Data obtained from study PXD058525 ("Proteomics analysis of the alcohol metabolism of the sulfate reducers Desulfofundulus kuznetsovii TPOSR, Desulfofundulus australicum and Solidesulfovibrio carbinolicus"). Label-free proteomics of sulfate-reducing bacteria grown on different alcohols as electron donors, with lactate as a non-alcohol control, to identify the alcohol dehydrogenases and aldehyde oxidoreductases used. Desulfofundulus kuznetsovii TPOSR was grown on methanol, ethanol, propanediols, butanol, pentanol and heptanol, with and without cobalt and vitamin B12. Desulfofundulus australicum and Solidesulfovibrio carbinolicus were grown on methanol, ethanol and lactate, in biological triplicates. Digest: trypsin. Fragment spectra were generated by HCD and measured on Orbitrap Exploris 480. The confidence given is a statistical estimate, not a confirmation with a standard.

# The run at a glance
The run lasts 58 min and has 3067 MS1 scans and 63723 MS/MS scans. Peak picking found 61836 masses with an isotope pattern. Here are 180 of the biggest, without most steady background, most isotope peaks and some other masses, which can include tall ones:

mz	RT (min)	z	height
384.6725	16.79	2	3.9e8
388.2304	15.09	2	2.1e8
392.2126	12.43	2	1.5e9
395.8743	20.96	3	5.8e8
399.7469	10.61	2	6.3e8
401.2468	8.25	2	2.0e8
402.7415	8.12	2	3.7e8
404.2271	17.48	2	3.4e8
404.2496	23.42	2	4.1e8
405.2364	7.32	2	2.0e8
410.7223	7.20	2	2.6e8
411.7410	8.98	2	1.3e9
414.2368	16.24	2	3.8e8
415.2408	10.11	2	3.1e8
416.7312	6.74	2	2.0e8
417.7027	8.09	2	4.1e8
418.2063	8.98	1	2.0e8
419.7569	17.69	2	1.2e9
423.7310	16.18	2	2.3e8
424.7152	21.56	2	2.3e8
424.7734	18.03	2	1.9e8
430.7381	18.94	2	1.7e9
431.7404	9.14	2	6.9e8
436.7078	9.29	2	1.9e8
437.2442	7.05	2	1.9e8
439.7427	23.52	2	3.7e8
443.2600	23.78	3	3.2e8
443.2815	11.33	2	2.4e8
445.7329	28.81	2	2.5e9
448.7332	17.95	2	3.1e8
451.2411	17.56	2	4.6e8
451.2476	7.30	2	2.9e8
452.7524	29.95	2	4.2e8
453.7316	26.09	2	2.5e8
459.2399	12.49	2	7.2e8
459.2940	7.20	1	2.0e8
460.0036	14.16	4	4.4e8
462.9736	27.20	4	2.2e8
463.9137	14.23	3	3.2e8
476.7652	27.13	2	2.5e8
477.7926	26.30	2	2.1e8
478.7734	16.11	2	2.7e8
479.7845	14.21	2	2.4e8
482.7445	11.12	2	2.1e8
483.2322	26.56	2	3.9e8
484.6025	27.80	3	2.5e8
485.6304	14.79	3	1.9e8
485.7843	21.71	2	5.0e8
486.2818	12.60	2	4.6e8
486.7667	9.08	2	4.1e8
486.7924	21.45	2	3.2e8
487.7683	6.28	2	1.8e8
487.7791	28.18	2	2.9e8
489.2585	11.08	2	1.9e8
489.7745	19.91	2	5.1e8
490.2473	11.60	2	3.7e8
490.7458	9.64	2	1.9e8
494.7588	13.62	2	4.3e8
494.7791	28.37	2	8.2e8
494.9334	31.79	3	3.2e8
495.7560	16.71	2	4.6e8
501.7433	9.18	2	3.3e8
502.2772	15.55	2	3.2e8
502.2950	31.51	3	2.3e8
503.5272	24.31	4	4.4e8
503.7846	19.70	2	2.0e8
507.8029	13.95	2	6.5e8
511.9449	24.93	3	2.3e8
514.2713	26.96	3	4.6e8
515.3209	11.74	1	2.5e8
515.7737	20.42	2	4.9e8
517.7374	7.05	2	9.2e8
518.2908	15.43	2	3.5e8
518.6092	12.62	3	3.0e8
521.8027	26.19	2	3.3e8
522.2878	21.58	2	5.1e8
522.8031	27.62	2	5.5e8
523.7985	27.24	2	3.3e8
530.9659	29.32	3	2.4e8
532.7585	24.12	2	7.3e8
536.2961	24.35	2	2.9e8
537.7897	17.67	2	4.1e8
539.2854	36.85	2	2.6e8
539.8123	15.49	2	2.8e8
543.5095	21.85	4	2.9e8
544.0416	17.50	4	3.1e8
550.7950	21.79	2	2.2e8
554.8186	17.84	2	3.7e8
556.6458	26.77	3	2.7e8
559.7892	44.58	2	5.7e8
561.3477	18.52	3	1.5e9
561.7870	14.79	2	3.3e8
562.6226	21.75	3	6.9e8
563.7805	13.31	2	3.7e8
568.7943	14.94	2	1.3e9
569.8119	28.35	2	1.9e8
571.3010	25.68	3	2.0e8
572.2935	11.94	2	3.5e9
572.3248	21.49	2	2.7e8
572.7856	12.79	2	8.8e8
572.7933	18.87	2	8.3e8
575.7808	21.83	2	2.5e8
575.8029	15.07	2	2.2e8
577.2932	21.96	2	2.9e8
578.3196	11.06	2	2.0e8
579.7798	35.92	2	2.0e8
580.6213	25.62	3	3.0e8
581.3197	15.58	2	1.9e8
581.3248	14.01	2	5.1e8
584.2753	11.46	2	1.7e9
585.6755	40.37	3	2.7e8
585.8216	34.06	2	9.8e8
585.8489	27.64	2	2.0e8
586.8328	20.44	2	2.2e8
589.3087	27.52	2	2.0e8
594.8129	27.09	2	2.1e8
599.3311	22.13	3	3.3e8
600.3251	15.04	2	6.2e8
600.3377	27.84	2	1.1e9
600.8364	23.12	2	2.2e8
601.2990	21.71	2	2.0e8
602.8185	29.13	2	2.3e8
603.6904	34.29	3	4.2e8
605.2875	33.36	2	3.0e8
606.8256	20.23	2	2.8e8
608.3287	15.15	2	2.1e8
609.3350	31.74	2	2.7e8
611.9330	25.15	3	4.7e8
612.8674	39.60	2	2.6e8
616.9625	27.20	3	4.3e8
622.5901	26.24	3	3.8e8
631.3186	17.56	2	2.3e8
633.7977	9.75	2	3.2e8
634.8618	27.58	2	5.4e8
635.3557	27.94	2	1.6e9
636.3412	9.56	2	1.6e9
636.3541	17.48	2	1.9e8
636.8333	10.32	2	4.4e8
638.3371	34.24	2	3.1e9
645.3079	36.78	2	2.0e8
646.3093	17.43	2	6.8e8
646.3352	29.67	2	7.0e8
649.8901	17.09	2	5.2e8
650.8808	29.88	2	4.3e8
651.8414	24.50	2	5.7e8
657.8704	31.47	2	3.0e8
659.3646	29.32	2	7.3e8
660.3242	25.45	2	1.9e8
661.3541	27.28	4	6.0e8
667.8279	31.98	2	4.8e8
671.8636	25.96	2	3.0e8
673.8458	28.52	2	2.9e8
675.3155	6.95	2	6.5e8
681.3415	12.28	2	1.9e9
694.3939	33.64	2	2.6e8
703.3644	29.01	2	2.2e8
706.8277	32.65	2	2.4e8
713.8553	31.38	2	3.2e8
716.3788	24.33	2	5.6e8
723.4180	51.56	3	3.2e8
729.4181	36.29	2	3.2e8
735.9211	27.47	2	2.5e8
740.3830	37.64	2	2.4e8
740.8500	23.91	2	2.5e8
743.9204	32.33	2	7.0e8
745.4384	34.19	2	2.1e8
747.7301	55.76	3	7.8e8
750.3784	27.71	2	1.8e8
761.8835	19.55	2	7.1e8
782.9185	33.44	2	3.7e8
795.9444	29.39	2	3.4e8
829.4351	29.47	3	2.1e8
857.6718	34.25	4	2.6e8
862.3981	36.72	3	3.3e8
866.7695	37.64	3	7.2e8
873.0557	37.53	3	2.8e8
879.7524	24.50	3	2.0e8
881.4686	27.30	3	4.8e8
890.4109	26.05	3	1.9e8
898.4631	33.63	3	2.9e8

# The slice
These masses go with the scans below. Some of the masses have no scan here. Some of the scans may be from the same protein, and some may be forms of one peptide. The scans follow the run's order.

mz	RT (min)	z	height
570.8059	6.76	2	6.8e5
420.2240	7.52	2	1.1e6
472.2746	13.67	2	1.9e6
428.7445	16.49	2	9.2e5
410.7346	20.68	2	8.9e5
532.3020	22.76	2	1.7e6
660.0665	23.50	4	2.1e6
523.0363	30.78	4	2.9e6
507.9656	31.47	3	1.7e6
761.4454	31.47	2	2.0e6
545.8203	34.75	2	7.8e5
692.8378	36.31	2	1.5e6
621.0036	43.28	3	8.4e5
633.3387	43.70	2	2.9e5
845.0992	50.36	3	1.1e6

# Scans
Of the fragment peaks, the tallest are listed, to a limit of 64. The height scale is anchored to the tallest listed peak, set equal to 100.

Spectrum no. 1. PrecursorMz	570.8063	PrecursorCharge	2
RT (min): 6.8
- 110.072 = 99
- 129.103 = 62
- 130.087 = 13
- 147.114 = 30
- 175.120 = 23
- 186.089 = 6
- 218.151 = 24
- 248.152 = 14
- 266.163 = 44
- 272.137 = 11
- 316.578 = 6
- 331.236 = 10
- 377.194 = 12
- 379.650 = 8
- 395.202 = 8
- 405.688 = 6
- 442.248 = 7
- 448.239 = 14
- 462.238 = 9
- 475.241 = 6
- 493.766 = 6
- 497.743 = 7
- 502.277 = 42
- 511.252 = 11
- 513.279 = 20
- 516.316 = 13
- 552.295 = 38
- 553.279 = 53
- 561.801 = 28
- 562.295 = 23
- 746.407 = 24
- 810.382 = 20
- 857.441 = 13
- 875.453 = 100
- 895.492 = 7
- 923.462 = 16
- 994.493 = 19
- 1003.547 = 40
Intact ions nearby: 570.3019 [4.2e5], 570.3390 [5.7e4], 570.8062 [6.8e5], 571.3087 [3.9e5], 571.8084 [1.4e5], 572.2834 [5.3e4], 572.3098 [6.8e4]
Fragment ions:
y1 +K: 147.11
y2 +A: 218.15
y3 +L: 331.24
y5 +GQ: 516.32
y7 +TE: 746.41
y8 +E: 875.45
y9 +K: 1003.55
y9(2+): 502.28
b2 +HK: 266.16
b3 +E: 395.20
b7: 810.38
b7(2+): 405.69
b8 +L: 923.46
b8(2+): 462.24
b9 +A: 994.49
y1-H2O: 129.10
y1-NH3: 130.09
y8-H2O: 857.44
y9-NH3(2+): 493.77
b2-H2O: 248.15
b3-H2O: 377.19
parent-H2O(2+): 561.80
parent-NH3(2+): 562.30
internal GQ: 186.09
H immonium: 110.07
First choice: HKETEGQLAK
Conf.: firm, 99%
Close rivals: n/a
Source protein: diguanylate cyclase (C3Y92_04335, A0A4P6HKS7, Solidesulfovibrio carbinolicus)

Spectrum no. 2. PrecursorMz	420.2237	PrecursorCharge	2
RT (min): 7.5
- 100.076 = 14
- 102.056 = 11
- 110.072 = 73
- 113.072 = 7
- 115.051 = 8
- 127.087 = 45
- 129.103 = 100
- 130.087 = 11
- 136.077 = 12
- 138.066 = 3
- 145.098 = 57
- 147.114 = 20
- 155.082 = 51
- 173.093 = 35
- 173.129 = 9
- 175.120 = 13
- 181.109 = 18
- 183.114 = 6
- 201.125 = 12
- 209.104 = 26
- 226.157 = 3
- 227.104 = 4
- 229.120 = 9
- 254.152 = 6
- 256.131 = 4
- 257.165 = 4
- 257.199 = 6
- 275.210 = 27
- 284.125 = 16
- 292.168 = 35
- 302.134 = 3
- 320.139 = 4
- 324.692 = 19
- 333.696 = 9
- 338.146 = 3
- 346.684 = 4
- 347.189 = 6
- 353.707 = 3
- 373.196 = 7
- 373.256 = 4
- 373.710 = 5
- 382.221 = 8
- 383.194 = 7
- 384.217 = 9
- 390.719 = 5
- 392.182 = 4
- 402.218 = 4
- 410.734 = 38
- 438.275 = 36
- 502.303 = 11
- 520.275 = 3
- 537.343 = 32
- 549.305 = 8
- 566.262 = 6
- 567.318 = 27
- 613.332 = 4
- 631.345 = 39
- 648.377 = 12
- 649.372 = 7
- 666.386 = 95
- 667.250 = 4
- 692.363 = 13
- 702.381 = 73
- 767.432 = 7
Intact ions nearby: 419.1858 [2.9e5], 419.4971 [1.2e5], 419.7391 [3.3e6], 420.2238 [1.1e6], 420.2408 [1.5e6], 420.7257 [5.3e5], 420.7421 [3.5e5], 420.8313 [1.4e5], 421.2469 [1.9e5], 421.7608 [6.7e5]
Fragment ions:
y1 +R: 175.12
y3 +VV: 373.26
y4 +E: 502.30
y5 +E: 631.35
y6 +A: 702.38
b2 +HA: 209.10
b3 +E: 338.15
b5 +EV: 566.26
y2-NH3: 257.17
y5-H2O: 613.33
b3-H2O: 320.14
a2: 181.11
E immonium: 102.06
H immonium: 110.07
First choice: HAEEVVR
Conf.: firm, 99%
Close rivals: n/a
Source protein: histidine kinase (C3Y92_03300, A0A4P6HKC5, Solidesulfovibrio carbinolicus)

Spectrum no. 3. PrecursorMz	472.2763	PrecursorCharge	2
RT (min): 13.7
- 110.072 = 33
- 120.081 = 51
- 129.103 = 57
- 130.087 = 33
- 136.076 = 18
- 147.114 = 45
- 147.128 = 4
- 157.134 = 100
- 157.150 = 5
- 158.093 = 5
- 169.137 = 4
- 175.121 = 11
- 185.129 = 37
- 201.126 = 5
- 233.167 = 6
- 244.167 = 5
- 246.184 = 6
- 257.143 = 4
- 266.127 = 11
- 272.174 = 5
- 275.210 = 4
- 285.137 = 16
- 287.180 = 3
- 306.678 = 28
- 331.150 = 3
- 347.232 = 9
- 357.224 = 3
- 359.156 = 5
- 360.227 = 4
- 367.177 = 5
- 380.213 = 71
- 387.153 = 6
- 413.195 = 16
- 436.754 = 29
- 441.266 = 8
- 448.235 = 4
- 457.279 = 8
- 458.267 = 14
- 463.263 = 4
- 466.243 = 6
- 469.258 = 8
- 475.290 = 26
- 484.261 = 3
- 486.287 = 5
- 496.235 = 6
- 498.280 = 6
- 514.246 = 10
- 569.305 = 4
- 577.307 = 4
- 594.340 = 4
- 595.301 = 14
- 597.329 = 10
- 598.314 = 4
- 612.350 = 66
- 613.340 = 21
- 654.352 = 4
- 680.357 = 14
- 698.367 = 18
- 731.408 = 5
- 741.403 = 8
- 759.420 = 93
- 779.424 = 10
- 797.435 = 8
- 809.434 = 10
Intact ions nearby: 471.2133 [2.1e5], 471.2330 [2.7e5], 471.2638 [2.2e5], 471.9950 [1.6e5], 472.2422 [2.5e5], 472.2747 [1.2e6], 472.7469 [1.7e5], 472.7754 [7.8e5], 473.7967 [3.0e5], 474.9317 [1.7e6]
Fragment ions:
y1 +K: 147.11
y2 +V: 246.18
y3 +T: 347.23
y4 +Q: 475.29
y5 +H: 612.35
y5(2+): 306.68
y6 +F: 759.42
y6(2+): 380.21
y7(2+) +L: 436.75
b2 +AL: 185.13
b4 +FH: 469.26
b6 +QT: 698.37
b7 +V: 797.44
y1-H2O: 129.10
y1-NH3: 130.09
y4-H2O: 457.28
y4-NH3: 458.27
y5-H2O: 594.34
y6-H2O: 741.40
b6-H2O: 680.36
b7-H2O: 779.42
a2: 157.13
a4: 441.27
internal TV: 201.13
internal FH-CO: 257.14
internal HQ: 266.13
internal FH: 285.14
internal HQT: 367.18
internal FHQ: 413.20
internal HQTV: 466.24
internal FHQT: 514.25
H immonium: 110.07
F immonium: 120.08
First choice: ALFHQTVK
Conf.: firm, 99%
Close rivals: n/a
Source protein: PAS domain S-box protein (C3Y92_11895, A0A4P6HMN1, Solidesulfovibrio carbinolicus)

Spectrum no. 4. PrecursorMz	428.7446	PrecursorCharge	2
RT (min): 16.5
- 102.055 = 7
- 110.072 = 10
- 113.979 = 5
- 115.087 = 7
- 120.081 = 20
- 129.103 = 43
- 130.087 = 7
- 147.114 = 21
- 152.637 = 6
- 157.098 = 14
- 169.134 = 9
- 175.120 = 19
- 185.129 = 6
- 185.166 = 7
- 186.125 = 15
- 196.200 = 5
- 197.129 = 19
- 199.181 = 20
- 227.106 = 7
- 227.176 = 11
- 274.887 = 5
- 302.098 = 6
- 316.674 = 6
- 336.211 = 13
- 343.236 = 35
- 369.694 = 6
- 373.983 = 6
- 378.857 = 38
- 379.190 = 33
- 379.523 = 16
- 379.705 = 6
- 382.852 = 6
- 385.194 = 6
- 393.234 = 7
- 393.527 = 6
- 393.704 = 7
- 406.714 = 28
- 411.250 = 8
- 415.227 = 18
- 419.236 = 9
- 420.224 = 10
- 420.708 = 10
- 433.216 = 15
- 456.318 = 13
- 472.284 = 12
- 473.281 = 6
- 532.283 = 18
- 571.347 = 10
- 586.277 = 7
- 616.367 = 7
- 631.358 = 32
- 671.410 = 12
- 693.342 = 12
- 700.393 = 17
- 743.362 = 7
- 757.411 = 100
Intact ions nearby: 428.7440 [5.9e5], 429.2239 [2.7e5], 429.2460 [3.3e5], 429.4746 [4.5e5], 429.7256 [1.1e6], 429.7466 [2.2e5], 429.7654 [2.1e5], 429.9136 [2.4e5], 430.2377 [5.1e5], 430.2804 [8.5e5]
Fragment ions:
y1 +K: 147.11
y3 +PV: 343.24
y4 +L: 456.32
y5 +D: 571.35
y6 +E: 700.39
y7 +G: 757.41
b2 +VG: 157.10
y1-NH3: 130.09
a2: 129.10
internal GED: 302.10
E immonium: 102.06
First choice: VGEDLPVK
Conf.: firm, 99%
Close rivals: n/a
Source protein: DUF4198 domain-containing protein (C3Y92_17885, A0A4P6HQF3, Solidesulfovibrio carbinolicus)

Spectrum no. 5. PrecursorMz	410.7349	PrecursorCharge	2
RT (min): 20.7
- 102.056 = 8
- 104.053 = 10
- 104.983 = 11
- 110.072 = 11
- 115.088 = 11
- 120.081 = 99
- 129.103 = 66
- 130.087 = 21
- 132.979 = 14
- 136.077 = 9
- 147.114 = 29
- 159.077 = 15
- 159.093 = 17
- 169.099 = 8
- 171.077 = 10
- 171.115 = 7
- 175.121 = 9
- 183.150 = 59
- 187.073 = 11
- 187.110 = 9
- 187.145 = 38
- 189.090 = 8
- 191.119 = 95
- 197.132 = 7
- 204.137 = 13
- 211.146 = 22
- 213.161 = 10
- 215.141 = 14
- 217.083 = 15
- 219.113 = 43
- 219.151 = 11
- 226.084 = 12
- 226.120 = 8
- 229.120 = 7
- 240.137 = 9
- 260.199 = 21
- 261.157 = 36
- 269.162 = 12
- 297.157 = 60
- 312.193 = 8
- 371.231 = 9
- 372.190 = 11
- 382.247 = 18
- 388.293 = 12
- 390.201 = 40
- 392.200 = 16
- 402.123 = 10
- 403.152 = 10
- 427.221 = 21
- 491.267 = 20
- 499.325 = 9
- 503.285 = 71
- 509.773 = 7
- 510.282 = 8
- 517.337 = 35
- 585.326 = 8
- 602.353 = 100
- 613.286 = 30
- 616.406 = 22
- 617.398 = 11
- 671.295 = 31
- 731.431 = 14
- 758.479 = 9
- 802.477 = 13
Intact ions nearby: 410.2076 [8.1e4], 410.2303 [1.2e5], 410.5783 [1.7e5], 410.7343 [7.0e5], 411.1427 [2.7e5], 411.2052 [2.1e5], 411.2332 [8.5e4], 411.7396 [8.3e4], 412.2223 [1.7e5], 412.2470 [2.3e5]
Fragment ions:
y1 +K: 147.11
y2 +G: 204.14
y3 +G: 261.16
y4 +E: 390.20
y5 +L: 503.29
y6 +V: 602.35
b2 +AF: 219.11
y1-H2O: 129.10
y1-NH3: 130.09
y2-NH3: 187.11
y4-H2O: 372.19
y6-NH3: 585.33
a2: 191.12
internal EG-CO: 159.08
internal EG: 187.07
internal VL: 213.16
E immonium: 102.06
F immonium: 120.08
First choice: AFVLEGGK
Conf.: firm, 99%
Close rivals: n/a
Source protein: DUF4198 domain-containing protein (C3Y92_17885, A0A4P6HQF3, Solidesulfovibrio carbinolicus)

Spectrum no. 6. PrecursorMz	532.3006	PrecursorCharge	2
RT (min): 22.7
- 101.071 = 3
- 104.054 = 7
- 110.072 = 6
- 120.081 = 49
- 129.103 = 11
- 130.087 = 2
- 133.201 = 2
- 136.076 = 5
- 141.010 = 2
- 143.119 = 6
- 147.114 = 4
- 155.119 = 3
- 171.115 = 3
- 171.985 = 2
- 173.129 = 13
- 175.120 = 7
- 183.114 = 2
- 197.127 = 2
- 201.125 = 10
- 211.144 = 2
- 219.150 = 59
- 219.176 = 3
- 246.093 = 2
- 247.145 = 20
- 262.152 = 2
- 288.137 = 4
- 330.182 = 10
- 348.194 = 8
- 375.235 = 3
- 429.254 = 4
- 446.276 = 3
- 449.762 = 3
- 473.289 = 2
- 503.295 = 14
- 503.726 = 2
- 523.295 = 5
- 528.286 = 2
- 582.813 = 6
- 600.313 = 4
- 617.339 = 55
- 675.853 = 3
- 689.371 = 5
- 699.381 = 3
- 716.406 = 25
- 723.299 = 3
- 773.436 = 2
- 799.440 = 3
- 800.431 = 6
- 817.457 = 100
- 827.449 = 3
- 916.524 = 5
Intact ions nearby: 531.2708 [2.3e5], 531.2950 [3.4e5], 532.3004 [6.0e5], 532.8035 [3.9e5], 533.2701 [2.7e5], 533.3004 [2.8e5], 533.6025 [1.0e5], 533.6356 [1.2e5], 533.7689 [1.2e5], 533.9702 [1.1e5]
Fragment ions:
y1 +R: 175.12
y2 +S: 262.15
y3 +L: 375.24
y4 +A: 446.28
y5 +G: 503.30
y6 +N: 617.34
y7 +V: 716.41
y8 +T: 817.46
y9 +V: 916.52
b2 +FV: 247.15
b3 +T: 348.19
b7: 689.37
y7-NH3: 699.38
y8-H2O: 799.44
y8-NH3: 800.43
y9-H2O(2+): 449.76
b3-H2O: 330.18
b4-H2O: 429.25
b6-H2O: 600.31
a2: 219.15
parent-H2O(2+): 523.30
internal VT-CO: 173.13
internal VT-H2O: 183.11
internal VT: 201.13
F immonium: 120.08
First choice: FVTVNGALSR
Conf.: firm, 99%
Close rivals: n/a
Source protein: PAS domain S-box protein (C3Y92_11895, A0A4P6HMN1, Solidesulfovibrio carbinolicus)

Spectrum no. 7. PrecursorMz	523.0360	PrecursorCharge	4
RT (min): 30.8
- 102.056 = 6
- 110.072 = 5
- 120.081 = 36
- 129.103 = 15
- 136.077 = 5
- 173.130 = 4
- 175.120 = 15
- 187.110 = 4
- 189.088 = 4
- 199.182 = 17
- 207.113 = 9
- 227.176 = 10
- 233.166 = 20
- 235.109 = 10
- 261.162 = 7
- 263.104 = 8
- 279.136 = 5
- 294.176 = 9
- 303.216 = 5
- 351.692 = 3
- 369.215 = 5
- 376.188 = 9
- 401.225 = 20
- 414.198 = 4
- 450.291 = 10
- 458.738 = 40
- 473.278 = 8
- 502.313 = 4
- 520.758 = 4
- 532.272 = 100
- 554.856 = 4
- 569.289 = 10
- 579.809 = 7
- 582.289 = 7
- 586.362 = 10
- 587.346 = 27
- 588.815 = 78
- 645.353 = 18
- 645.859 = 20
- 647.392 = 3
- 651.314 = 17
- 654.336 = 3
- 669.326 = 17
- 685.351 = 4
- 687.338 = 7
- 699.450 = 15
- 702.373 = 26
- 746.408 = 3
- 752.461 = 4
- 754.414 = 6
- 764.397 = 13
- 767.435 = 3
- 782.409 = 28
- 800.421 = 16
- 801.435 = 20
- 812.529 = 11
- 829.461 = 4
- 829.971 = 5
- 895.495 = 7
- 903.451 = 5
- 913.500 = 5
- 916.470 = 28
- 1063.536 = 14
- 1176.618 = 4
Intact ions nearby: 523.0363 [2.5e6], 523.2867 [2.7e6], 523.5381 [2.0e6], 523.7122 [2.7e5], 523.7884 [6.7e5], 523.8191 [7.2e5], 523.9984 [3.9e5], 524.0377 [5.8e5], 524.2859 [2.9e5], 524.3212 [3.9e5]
Fragment ions:
y1 +R: 175.12
y2 +K: 303.22
y4 +HF: 587.35
y4(2+): 294.18
y5 +D: 702.37
y5(2+): 351.69
y6 +V: 801.44
y6(2+): 401.23
y7 +D: 916.47
y7(2+): 458.74
y8 +F: 1063.54
y8(2+): 532.27
y9 +L: 1176.62
y9(2+): 588.82
y10(2+) +I: 645.35
y14(2+): 829.46
b7: 687.34
b8 +L: 800.42
b9 +I: 913.50
y5-NH3: 685.35
y9-H2O(2+): 579.81
b4-H2O: 414.20
b6-H2O: 582.29
b7-H2O: 669.33
b8-H2O: 782.41
b9-H2O: 895.50
a1: 102.06
a2: 189.09
internal LI-CO: 199.18
internal LI: 227.18
internal LF-CO: 233.17
internal FD-CO: 235.11
internal LF: 261.16
internal FD: 263.10
internal PASL: 369.22
internal LFD: 376.19
H immonium: 110.07
F immonium: 120.08
y10(2+)+i: 645.86
First choice: ESSKPASLILFDVDHFKR
Conf.: firm, 99%
Close rivals: n/a
Source protein: diguanylate cyclase (C3Y92_04335, A0A4P6HKS7, Solidesulfovibrio carbinolicus)

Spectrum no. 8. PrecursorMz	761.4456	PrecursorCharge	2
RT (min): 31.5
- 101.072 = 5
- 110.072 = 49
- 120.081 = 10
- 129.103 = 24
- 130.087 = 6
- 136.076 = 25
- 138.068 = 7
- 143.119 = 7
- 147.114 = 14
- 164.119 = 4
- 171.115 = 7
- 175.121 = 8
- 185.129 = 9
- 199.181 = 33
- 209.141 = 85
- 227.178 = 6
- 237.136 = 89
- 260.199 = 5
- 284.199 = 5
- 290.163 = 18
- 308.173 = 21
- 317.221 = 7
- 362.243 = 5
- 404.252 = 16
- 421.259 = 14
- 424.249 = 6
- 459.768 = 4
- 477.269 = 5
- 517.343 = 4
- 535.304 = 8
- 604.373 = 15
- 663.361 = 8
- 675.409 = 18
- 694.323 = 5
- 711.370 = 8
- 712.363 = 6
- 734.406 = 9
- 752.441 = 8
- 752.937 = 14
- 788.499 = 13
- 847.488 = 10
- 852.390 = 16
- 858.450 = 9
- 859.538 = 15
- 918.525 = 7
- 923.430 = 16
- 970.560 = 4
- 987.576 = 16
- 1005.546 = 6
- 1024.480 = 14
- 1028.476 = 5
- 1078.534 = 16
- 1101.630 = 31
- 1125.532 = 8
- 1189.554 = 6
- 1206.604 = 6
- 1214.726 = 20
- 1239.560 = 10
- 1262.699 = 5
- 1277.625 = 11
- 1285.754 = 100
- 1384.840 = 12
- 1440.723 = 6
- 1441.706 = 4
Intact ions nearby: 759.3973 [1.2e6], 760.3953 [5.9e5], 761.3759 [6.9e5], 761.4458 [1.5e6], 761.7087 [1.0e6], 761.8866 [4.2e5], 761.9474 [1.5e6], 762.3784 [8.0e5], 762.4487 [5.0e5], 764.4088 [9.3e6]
Fragment ions:
y1 +K: 147.11
y2 +L: 260.20
y3 +G: 317.22
y4 +S: 404.25
y5 +I: 517.34
y6 +S: 604.37
y7 +A: 675.41
y8 +L: 788.50
y9 +A: 859.54
y10 +Q: 987.58
y11 +N: 1101.63
y12 +L: 1214.73
y13 +A: 1285.75
y14 +V: 1384.84
b2 +HV: 237.14
b3 +A: 308.17
b4 +L: 421.26
b5 +N: 535.30
b6 +Q: 663.36
b7 +A: 734.41
b8 +L: 847.49
b8(2+): 424.25
b9 +A: 918.53
b9(2+): 459.77
b10 +S: 1005.55
b13 +ISG: 1262.70
y1-H2O: 129.10
y1-NH3: 130.09
y10-NH3: 970.56
b3-H2O: 290.16
a2: 209.14
parent-H2O(2+): 752.44
parent-NH3(2+): 752.94
internal VA-CO: 143.12
internal VA: 171.12
internal AL: 185.13
Q immonium: 101.07
H immonium: 110.07
First choice: HVALNQALASISGLK
Conf.: firm, 99%
Close rivals: n/a
Source protein: diguanylate cyclase (C3Y92_04335, A0A4P6HKS7, Solidesulfovibrio carbinolicus)
Another precursor seems to contribute: IIGDNTDLYAQGYFAYDSKK/3 at m/z 761.37, with b2 227.18, b3 284.20, y3 362.24, y4 477.27, y6 711.37, y7 858.45, y9 1078.53, y11 1277.63

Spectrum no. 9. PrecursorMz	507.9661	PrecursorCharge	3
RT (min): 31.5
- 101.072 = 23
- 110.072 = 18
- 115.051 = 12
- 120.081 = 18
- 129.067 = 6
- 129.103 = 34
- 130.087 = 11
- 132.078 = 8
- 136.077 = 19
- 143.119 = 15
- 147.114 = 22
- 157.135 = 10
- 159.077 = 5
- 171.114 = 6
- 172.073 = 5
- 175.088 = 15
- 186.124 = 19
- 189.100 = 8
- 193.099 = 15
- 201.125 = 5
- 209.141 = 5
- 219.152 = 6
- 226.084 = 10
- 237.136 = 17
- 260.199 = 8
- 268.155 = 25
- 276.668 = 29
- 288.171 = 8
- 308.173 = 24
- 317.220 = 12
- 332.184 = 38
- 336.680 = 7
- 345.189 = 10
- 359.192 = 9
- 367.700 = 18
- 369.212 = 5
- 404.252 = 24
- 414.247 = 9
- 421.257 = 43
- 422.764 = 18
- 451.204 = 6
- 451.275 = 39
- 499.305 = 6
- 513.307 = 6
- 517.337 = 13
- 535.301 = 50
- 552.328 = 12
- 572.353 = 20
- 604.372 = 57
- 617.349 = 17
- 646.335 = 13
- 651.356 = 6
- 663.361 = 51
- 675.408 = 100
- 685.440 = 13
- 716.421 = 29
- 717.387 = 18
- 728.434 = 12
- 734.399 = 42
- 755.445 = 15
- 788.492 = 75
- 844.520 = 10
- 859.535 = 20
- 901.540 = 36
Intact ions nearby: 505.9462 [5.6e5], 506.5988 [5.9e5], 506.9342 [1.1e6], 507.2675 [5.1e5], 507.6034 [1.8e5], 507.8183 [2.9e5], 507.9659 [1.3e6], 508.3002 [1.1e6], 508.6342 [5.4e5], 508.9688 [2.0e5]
Same neutral mass as scan 8, in a different charge state and at about the same time. Shared peaks include scan 8's y2, y3, y4, y5, y6, y7, y8 and y9.
Fragment ions:
y1 +K: 147.11
y2 +L: 260.20
y3 +G: 317.22
y4 +S: 404.25
y5 +I: 517.34
y6 +S: 604.37
y7 +A: 675.41
y8 +L: 788.49
y9 +A: 859.54
b2 +HV: 237.14
b3 +A: 308.17
b4 +L: 421.26
b5 +N: 535.30
b5(2+): 268.16
b6 +Q: 663.36
b6(2+): 332.18
b7 +A: 734.40
b7(2+): 367.70
y1-H2O: 129.10
y1-NH3: 130.09
b6-NH3: 646.34
b7-NH3(2+): 359.19
a2: 209.14
internal VA-CO: 143.12
internal AS: 159.08
internal VA: 171.11
internal SI: 201.13
Q immonium: 101.07
H immonium: 110.07
First choice: HVALNQALASISGLK
Conf.: firm, 99%
Close rivals: n/a
Source protein: diguanylate cyclase (C3Y92_04335, A0A4P6HKS7, Solidesulfovibrio carbinolicus)

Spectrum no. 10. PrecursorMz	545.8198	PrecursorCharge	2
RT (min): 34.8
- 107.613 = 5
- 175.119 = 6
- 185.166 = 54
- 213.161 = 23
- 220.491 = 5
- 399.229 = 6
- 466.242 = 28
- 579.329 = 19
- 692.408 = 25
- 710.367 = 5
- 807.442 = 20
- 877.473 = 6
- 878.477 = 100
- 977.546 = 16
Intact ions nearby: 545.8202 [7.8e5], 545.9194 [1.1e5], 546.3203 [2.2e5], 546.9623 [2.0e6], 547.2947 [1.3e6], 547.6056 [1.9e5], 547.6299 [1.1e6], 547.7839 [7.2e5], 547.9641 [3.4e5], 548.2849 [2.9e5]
Fragment ions:
y1 +R: 175.12
y4 +GFS: 466.24
y5 +L: 579.33
y6 +L: 692.41
y7 +D: 807.44
y8 +A: 878.48
y9 +V: 977.55
b2 +IV: 213.16
b4 +AD: 399.23
a2: 185.17
First choice: IVADLLGFSR
Conf.: firm, 99%
Close rivals: n/a
Source protein: histidine kinase (C3Y92_03300, A0A4P6HKC5, Solidesulfovibrio carbinolicus)

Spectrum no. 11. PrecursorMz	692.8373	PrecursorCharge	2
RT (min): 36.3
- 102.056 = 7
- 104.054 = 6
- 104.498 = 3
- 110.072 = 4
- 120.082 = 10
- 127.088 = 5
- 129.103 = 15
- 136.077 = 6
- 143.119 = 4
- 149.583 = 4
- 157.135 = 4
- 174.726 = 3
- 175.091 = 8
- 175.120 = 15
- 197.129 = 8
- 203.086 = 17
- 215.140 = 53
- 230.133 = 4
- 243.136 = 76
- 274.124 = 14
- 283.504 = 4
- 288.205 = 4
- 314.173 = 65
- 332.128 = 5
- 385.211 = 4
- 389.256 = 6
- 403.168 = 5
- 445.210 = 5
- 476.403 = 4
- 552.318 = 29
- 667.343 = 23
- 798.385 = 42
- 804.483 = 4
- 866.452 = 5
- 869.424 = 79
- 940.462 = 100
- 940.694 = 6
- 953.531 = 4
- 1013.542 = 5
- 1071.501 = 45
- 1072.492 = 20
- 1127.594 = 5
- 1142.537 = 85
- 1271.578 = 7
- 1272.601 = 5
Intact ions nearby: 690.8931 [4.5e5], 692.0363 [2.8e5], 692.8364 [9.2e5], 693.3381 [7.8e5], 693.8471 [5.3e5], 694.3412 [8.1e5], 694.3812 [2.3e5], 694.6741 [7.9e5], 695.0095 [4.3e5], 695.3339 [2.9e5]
Fragment ions:
y1 +R: 175.12
y3 +LT: 389.26
y4 +Y: 552.32
y5 +D: 667.34
y6 +M: 798.39
y7 +A: 869.42
y8 +A: 940.46
y9 +M: 1071.50
y10 +A: 1142.54
y11 +E: 1271.58
b2 +LE: 243.14
b3 +A: 314.17
b4 +M: 445.21
a2: 215.14
internal AM-CO: 175.09
internal AM: 203.09
internal AMA: 274.12
internal EAM: 332.13
internal EAMA: 403.17
E immonium: 102.06
M immonium: 104.05
Y immonium: 136.08
First choice: LEAMAAMDYLTR
Conf.: firm, 98%
Close rivals: n/a
Source protein: diguanylate cyclase (C3Y92_04335, A0A4P6HKS7, Solidesulfovibrio carbinolicus)

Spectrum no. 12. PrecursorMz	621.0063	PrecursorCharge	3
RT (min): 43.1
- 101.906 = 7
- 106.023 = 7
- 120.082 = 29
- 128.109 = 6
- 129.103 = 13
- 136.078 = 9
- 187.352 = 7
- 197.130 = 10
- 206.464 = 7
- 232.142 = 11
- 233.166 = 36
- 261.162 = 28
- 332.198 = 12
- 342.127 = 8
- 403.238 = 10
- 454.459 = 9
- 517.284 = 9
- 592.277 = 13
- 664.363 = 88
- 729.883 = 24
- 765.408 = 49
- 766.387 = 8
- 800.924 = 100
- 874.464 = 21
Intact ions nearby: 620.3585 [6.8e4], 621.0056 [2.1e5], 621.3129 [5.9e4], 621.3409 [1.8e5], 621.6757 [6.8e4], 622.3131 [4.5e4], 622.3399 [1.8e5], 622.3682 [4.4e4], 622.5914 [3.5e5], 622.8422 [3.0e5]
Fragment ions:
y2 +GR: 232.14
y4 +RE: 517.28
y12(2+): 664.36
y13(2+) +M: 729.88
y14(2+) +A: 765.41
y15(2+) +A: 800.92
y16(2+) +F: 874.46
b2 +LF: 261.16
b3 +A: 332.20
b4 +A: 403.24
a2: 233.17
internal PV: 197.13
F immonium: 120.08
First choice: LFAAMPVAMALIDREGR
Conf.: good, 90%
Close rivals: n/a
Source protein: diguanylate cyclase (C3Y92_04335, A0A4P6HKS7, Solidesulfovibrio carbinolicus)

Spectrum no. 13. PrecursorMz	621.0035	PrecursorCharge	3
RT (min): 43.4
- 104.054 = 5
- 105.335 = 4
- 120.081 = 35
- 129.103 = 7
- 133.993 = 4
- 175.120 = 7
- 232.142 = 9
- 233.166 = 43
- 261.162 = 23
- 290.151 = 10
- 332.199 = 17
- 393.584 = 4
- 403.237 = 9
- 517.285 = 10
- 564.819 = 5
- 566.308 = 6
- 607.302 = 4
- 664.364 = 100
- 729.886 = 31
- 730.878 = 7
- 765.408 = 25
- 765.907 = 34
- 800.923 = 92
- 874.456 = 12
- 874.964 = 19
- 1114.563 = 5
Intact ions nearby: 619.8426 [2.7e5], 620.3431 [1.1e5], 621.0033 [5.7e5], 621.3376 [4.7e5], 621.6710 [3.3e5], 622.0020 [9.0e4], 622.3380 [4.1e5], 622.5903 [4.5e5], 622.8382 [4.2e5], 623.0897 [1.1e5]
Same precursor as scan 12 and at about the same time. Shared peaks include scan 12's b4, y2, y4, y12(2+), y13(2+), y14(2+), y15(2+) and y16(2+).
Fragment ions:
y1 +R: 175.12
y2 +G: 232.14
y4 +RE: 517.29
y10(2+): 566.31
y12(2+) +PV: 664.36
y13(2+) +M: 729.89
y14(2+) +A: 765.41
y15(2+) +A: 800.92
y16(2+) +F: 874.46
b2 +LF: 261.16
b3 +A: 332.20
b4 +A: 403.24
y10-NH3: 1114.56
a2: 233.17
internal FAA: 290.15
M immonium: 104.05
F immonium: 120.08
y14(2+)+i: 765.91
y16(2+)+i: 874.96
First choice: LFAAMPVAMALIDREGR
Conf.: firm, 99%
Close rivals: n/a
Source protein: diguanylate cyclase (C3Y92_04335, A0A4P6HKS7, Solidesulfovibrio carbinolicus)

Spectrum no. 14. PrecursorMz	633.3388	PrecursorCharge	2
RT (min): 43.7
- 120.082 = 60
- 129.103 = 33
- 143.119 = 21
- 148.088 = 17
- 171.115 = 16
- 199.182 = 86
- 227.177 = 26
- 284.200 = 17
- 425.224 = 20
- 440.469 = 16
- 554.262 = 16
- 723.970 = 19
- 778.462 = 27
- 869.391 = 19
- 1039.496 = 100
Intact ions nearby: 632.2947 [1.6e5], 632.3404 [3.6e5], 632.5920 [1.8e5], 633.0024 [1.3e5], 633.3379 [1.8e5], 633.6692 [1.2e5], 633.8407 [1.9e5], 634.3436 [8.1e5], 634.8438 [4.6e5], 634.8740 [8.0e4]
Fragment ions:
y3 +FMK: 425.22
y4 +E: 554.26
y6 +EW: 869.39
y8 +GL: 1039.50
b2 +LI: 227.18
b3 +G: 284.20
y1-H2O: 129.10
a2: 199.18
internal IG-CO: 143.12
internal IG: 171.12
F immonium: 120.08
First choice: LIGLEWEFMK
Conf.: firm, 99%
Close rivals: n/a
Source protein: PAS domain S-box protein (C3Y92_11895, A0A4P6HMN1, Solidesulfovibrio carbinolicus)

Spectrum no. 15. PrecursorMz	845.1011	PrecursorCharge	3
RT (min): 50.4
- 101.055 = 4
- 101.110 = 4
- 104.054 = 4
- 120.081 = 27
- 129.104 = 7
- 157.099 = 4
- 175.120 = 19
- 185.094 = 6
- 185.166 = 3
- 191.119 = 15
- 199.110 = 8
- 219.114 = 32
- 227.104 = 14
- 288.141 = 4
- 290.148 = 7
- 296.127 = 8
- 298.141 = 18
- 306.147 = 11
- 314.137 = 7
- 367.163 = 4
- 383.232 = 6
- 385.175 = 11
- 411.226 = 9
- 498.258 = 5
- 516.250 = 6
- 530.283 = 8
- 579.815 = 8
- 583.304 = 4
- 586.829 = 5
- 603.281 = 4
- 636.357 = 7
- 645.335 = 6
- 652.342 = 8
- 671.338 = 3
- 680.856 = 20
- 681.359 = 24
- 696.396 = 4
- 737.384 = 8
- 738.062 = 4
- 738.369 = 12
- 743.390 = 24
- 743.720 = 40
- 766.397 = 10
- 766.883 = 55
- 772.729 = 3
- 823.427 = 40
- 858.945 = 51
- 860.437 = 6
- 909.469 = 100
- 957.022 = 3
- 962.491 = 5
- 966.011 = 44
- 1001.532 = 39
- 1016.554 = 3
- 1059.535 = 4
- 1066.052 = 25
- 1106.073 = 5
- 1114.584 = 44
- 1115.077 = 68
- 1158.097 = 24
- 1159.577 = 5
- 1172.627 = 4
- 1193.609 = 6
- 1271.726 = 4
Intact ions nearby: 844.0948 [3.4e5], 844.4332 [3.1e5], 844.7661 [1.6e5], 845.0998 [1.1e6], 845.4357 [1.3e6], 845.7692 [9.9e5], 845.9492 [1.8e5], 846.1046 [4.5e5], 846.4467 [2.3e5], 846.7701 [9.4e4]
Fragment ions:
y1 +R: 175.12
y2 +D: 290.15
y4 +PE: 516.25
y11(2+): 645.34
y12(2+) +A: 680.86
y13(2+) +D: 738.37
y14(2+) +G: 766.88
y15(2+) +L: 823.43
y16(2+) +A: 858.95
y17(2+) +T: 909.47
y18(2+) +L: 966.01
y20(2+) +EA: 1066.05
y21(2+) +P: 1114.58
y21(3+): 743.39
y22(2+) +S: 1158.10
y23(2+) +A: 1193.61
b2 +FA: 219.11
b3 +S: 306.15
b6 +PEA: 603.28
b10: 1001.53
y21-NH3(2+): 1106.07
b3-H2O: 288.14
a2: 191.12
internal SP-CO: 157.10
internal SP: 185.09
internal PE-CO: 199.11
internal PE: 227.10
internal SPE-H2O: 296.13
internal PEA: 298.14
internal SPE: 314.14
internal ASPE: 385.18
internal PEAL: 411.23
F immonium: 120.08
y12(2+)+i: 681.36
y21(3+)+i: 743.72
y21(2+)+i: 1115.08
First choice: FASPEALTALGDAAANLFTRPEDR
Conf.: firm, 99%
Close rivals: n/a
Source protein: PAS domain S-box protein (C3Y92_11895, A0A4P6HMN1, Solidesulfovibrio carbinolicus)

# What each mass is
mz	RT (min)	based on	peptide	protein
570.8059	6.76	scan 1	HKETEGQLAK	diguanylate cyclase (A0A4P6HKS7)
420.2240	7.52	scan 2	HAEEVVR	histidine kinase (A0A4P6HKC5)
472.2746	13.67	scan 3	ALFHQTVK	PAS domain S-box protein (A0A4P6HMN1)
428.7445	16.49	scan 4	VGEDLPVK	DUF4198 domain-containing protein (A0A4P6HQF3)
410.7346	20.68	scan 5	AFVLEGGK	DUF4198 domain-containing protein (A0A4P6HQF3)
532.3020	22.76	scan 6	FVTVNGALSR	PAS domain S-box protein (A0A4P6HMN1)
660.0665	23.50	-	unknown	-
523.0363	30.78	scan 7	ESSKPASLILFDVDHFKR	diguanylate cyclase (A0A4P6HKS7)
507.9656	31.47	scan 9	HVALNQALASISGLK	diguanylate cyclase (A0A4P6HKS7)
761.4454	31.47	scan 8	HVALNQALASISGLK	diguanylate cyclase (A0A4P6HKS7)
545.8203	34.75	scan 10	IVADLLGFSR	histidine kinase (A0A4P6HKC5)
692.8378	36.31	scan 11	LEAMAAMDYLTR	diguanylate cyclase (A0A4P6HKS7)
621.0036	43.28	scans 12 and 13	LFAAMPVAMALIDREGR	diguanylate cyclase (A0A4P6HKS7)
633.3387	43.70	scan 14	LIGLEWEFMK	PAS domain S-box protein (A0A4P6HMN1)
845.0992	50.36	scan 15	FASPEALTALGDAAANLFTRPEDR	PAS domain S-box protein (A0A4P6HMN1)

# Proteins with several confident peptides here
- Scans 1, 7, 8, 9, 11, 12 and 13: 5 peptides of diguanylate cyclase (C3Y92_04335, A0A4P6HKS7, Solidesulfovibrio carbinolicus). These scans cover residues 17-48, 120-129, 134-145 and 165-182 of its 324 residues.
- Scans 2 and 10: 2 peptides of histidine kinase (C3Y92_03300, A0A4P6HKC5, Solidesulfovibrio carbinolicus). These scans cover residues 202-208 and 488-497 of its 683 residues.
- Scans 3, 6, 14 and 15: 4 peptides of PAS domain S-box protein (C3Y92_11895, A0A4P6HMN1, Solidesulfovibrio carbinolicus). These scans cover residues 170-179, 183-206, 279-286 and 352-361 of its 467 residues.
- Scans 4 and 5: 2 peptides of DUF4198 domain-containing protein (C3Y92_17885, A0A4P6HQF3, Solidesulfovibrio carbinolicus). These scans cover residues 66-73 and 173-180 of its 257 residues.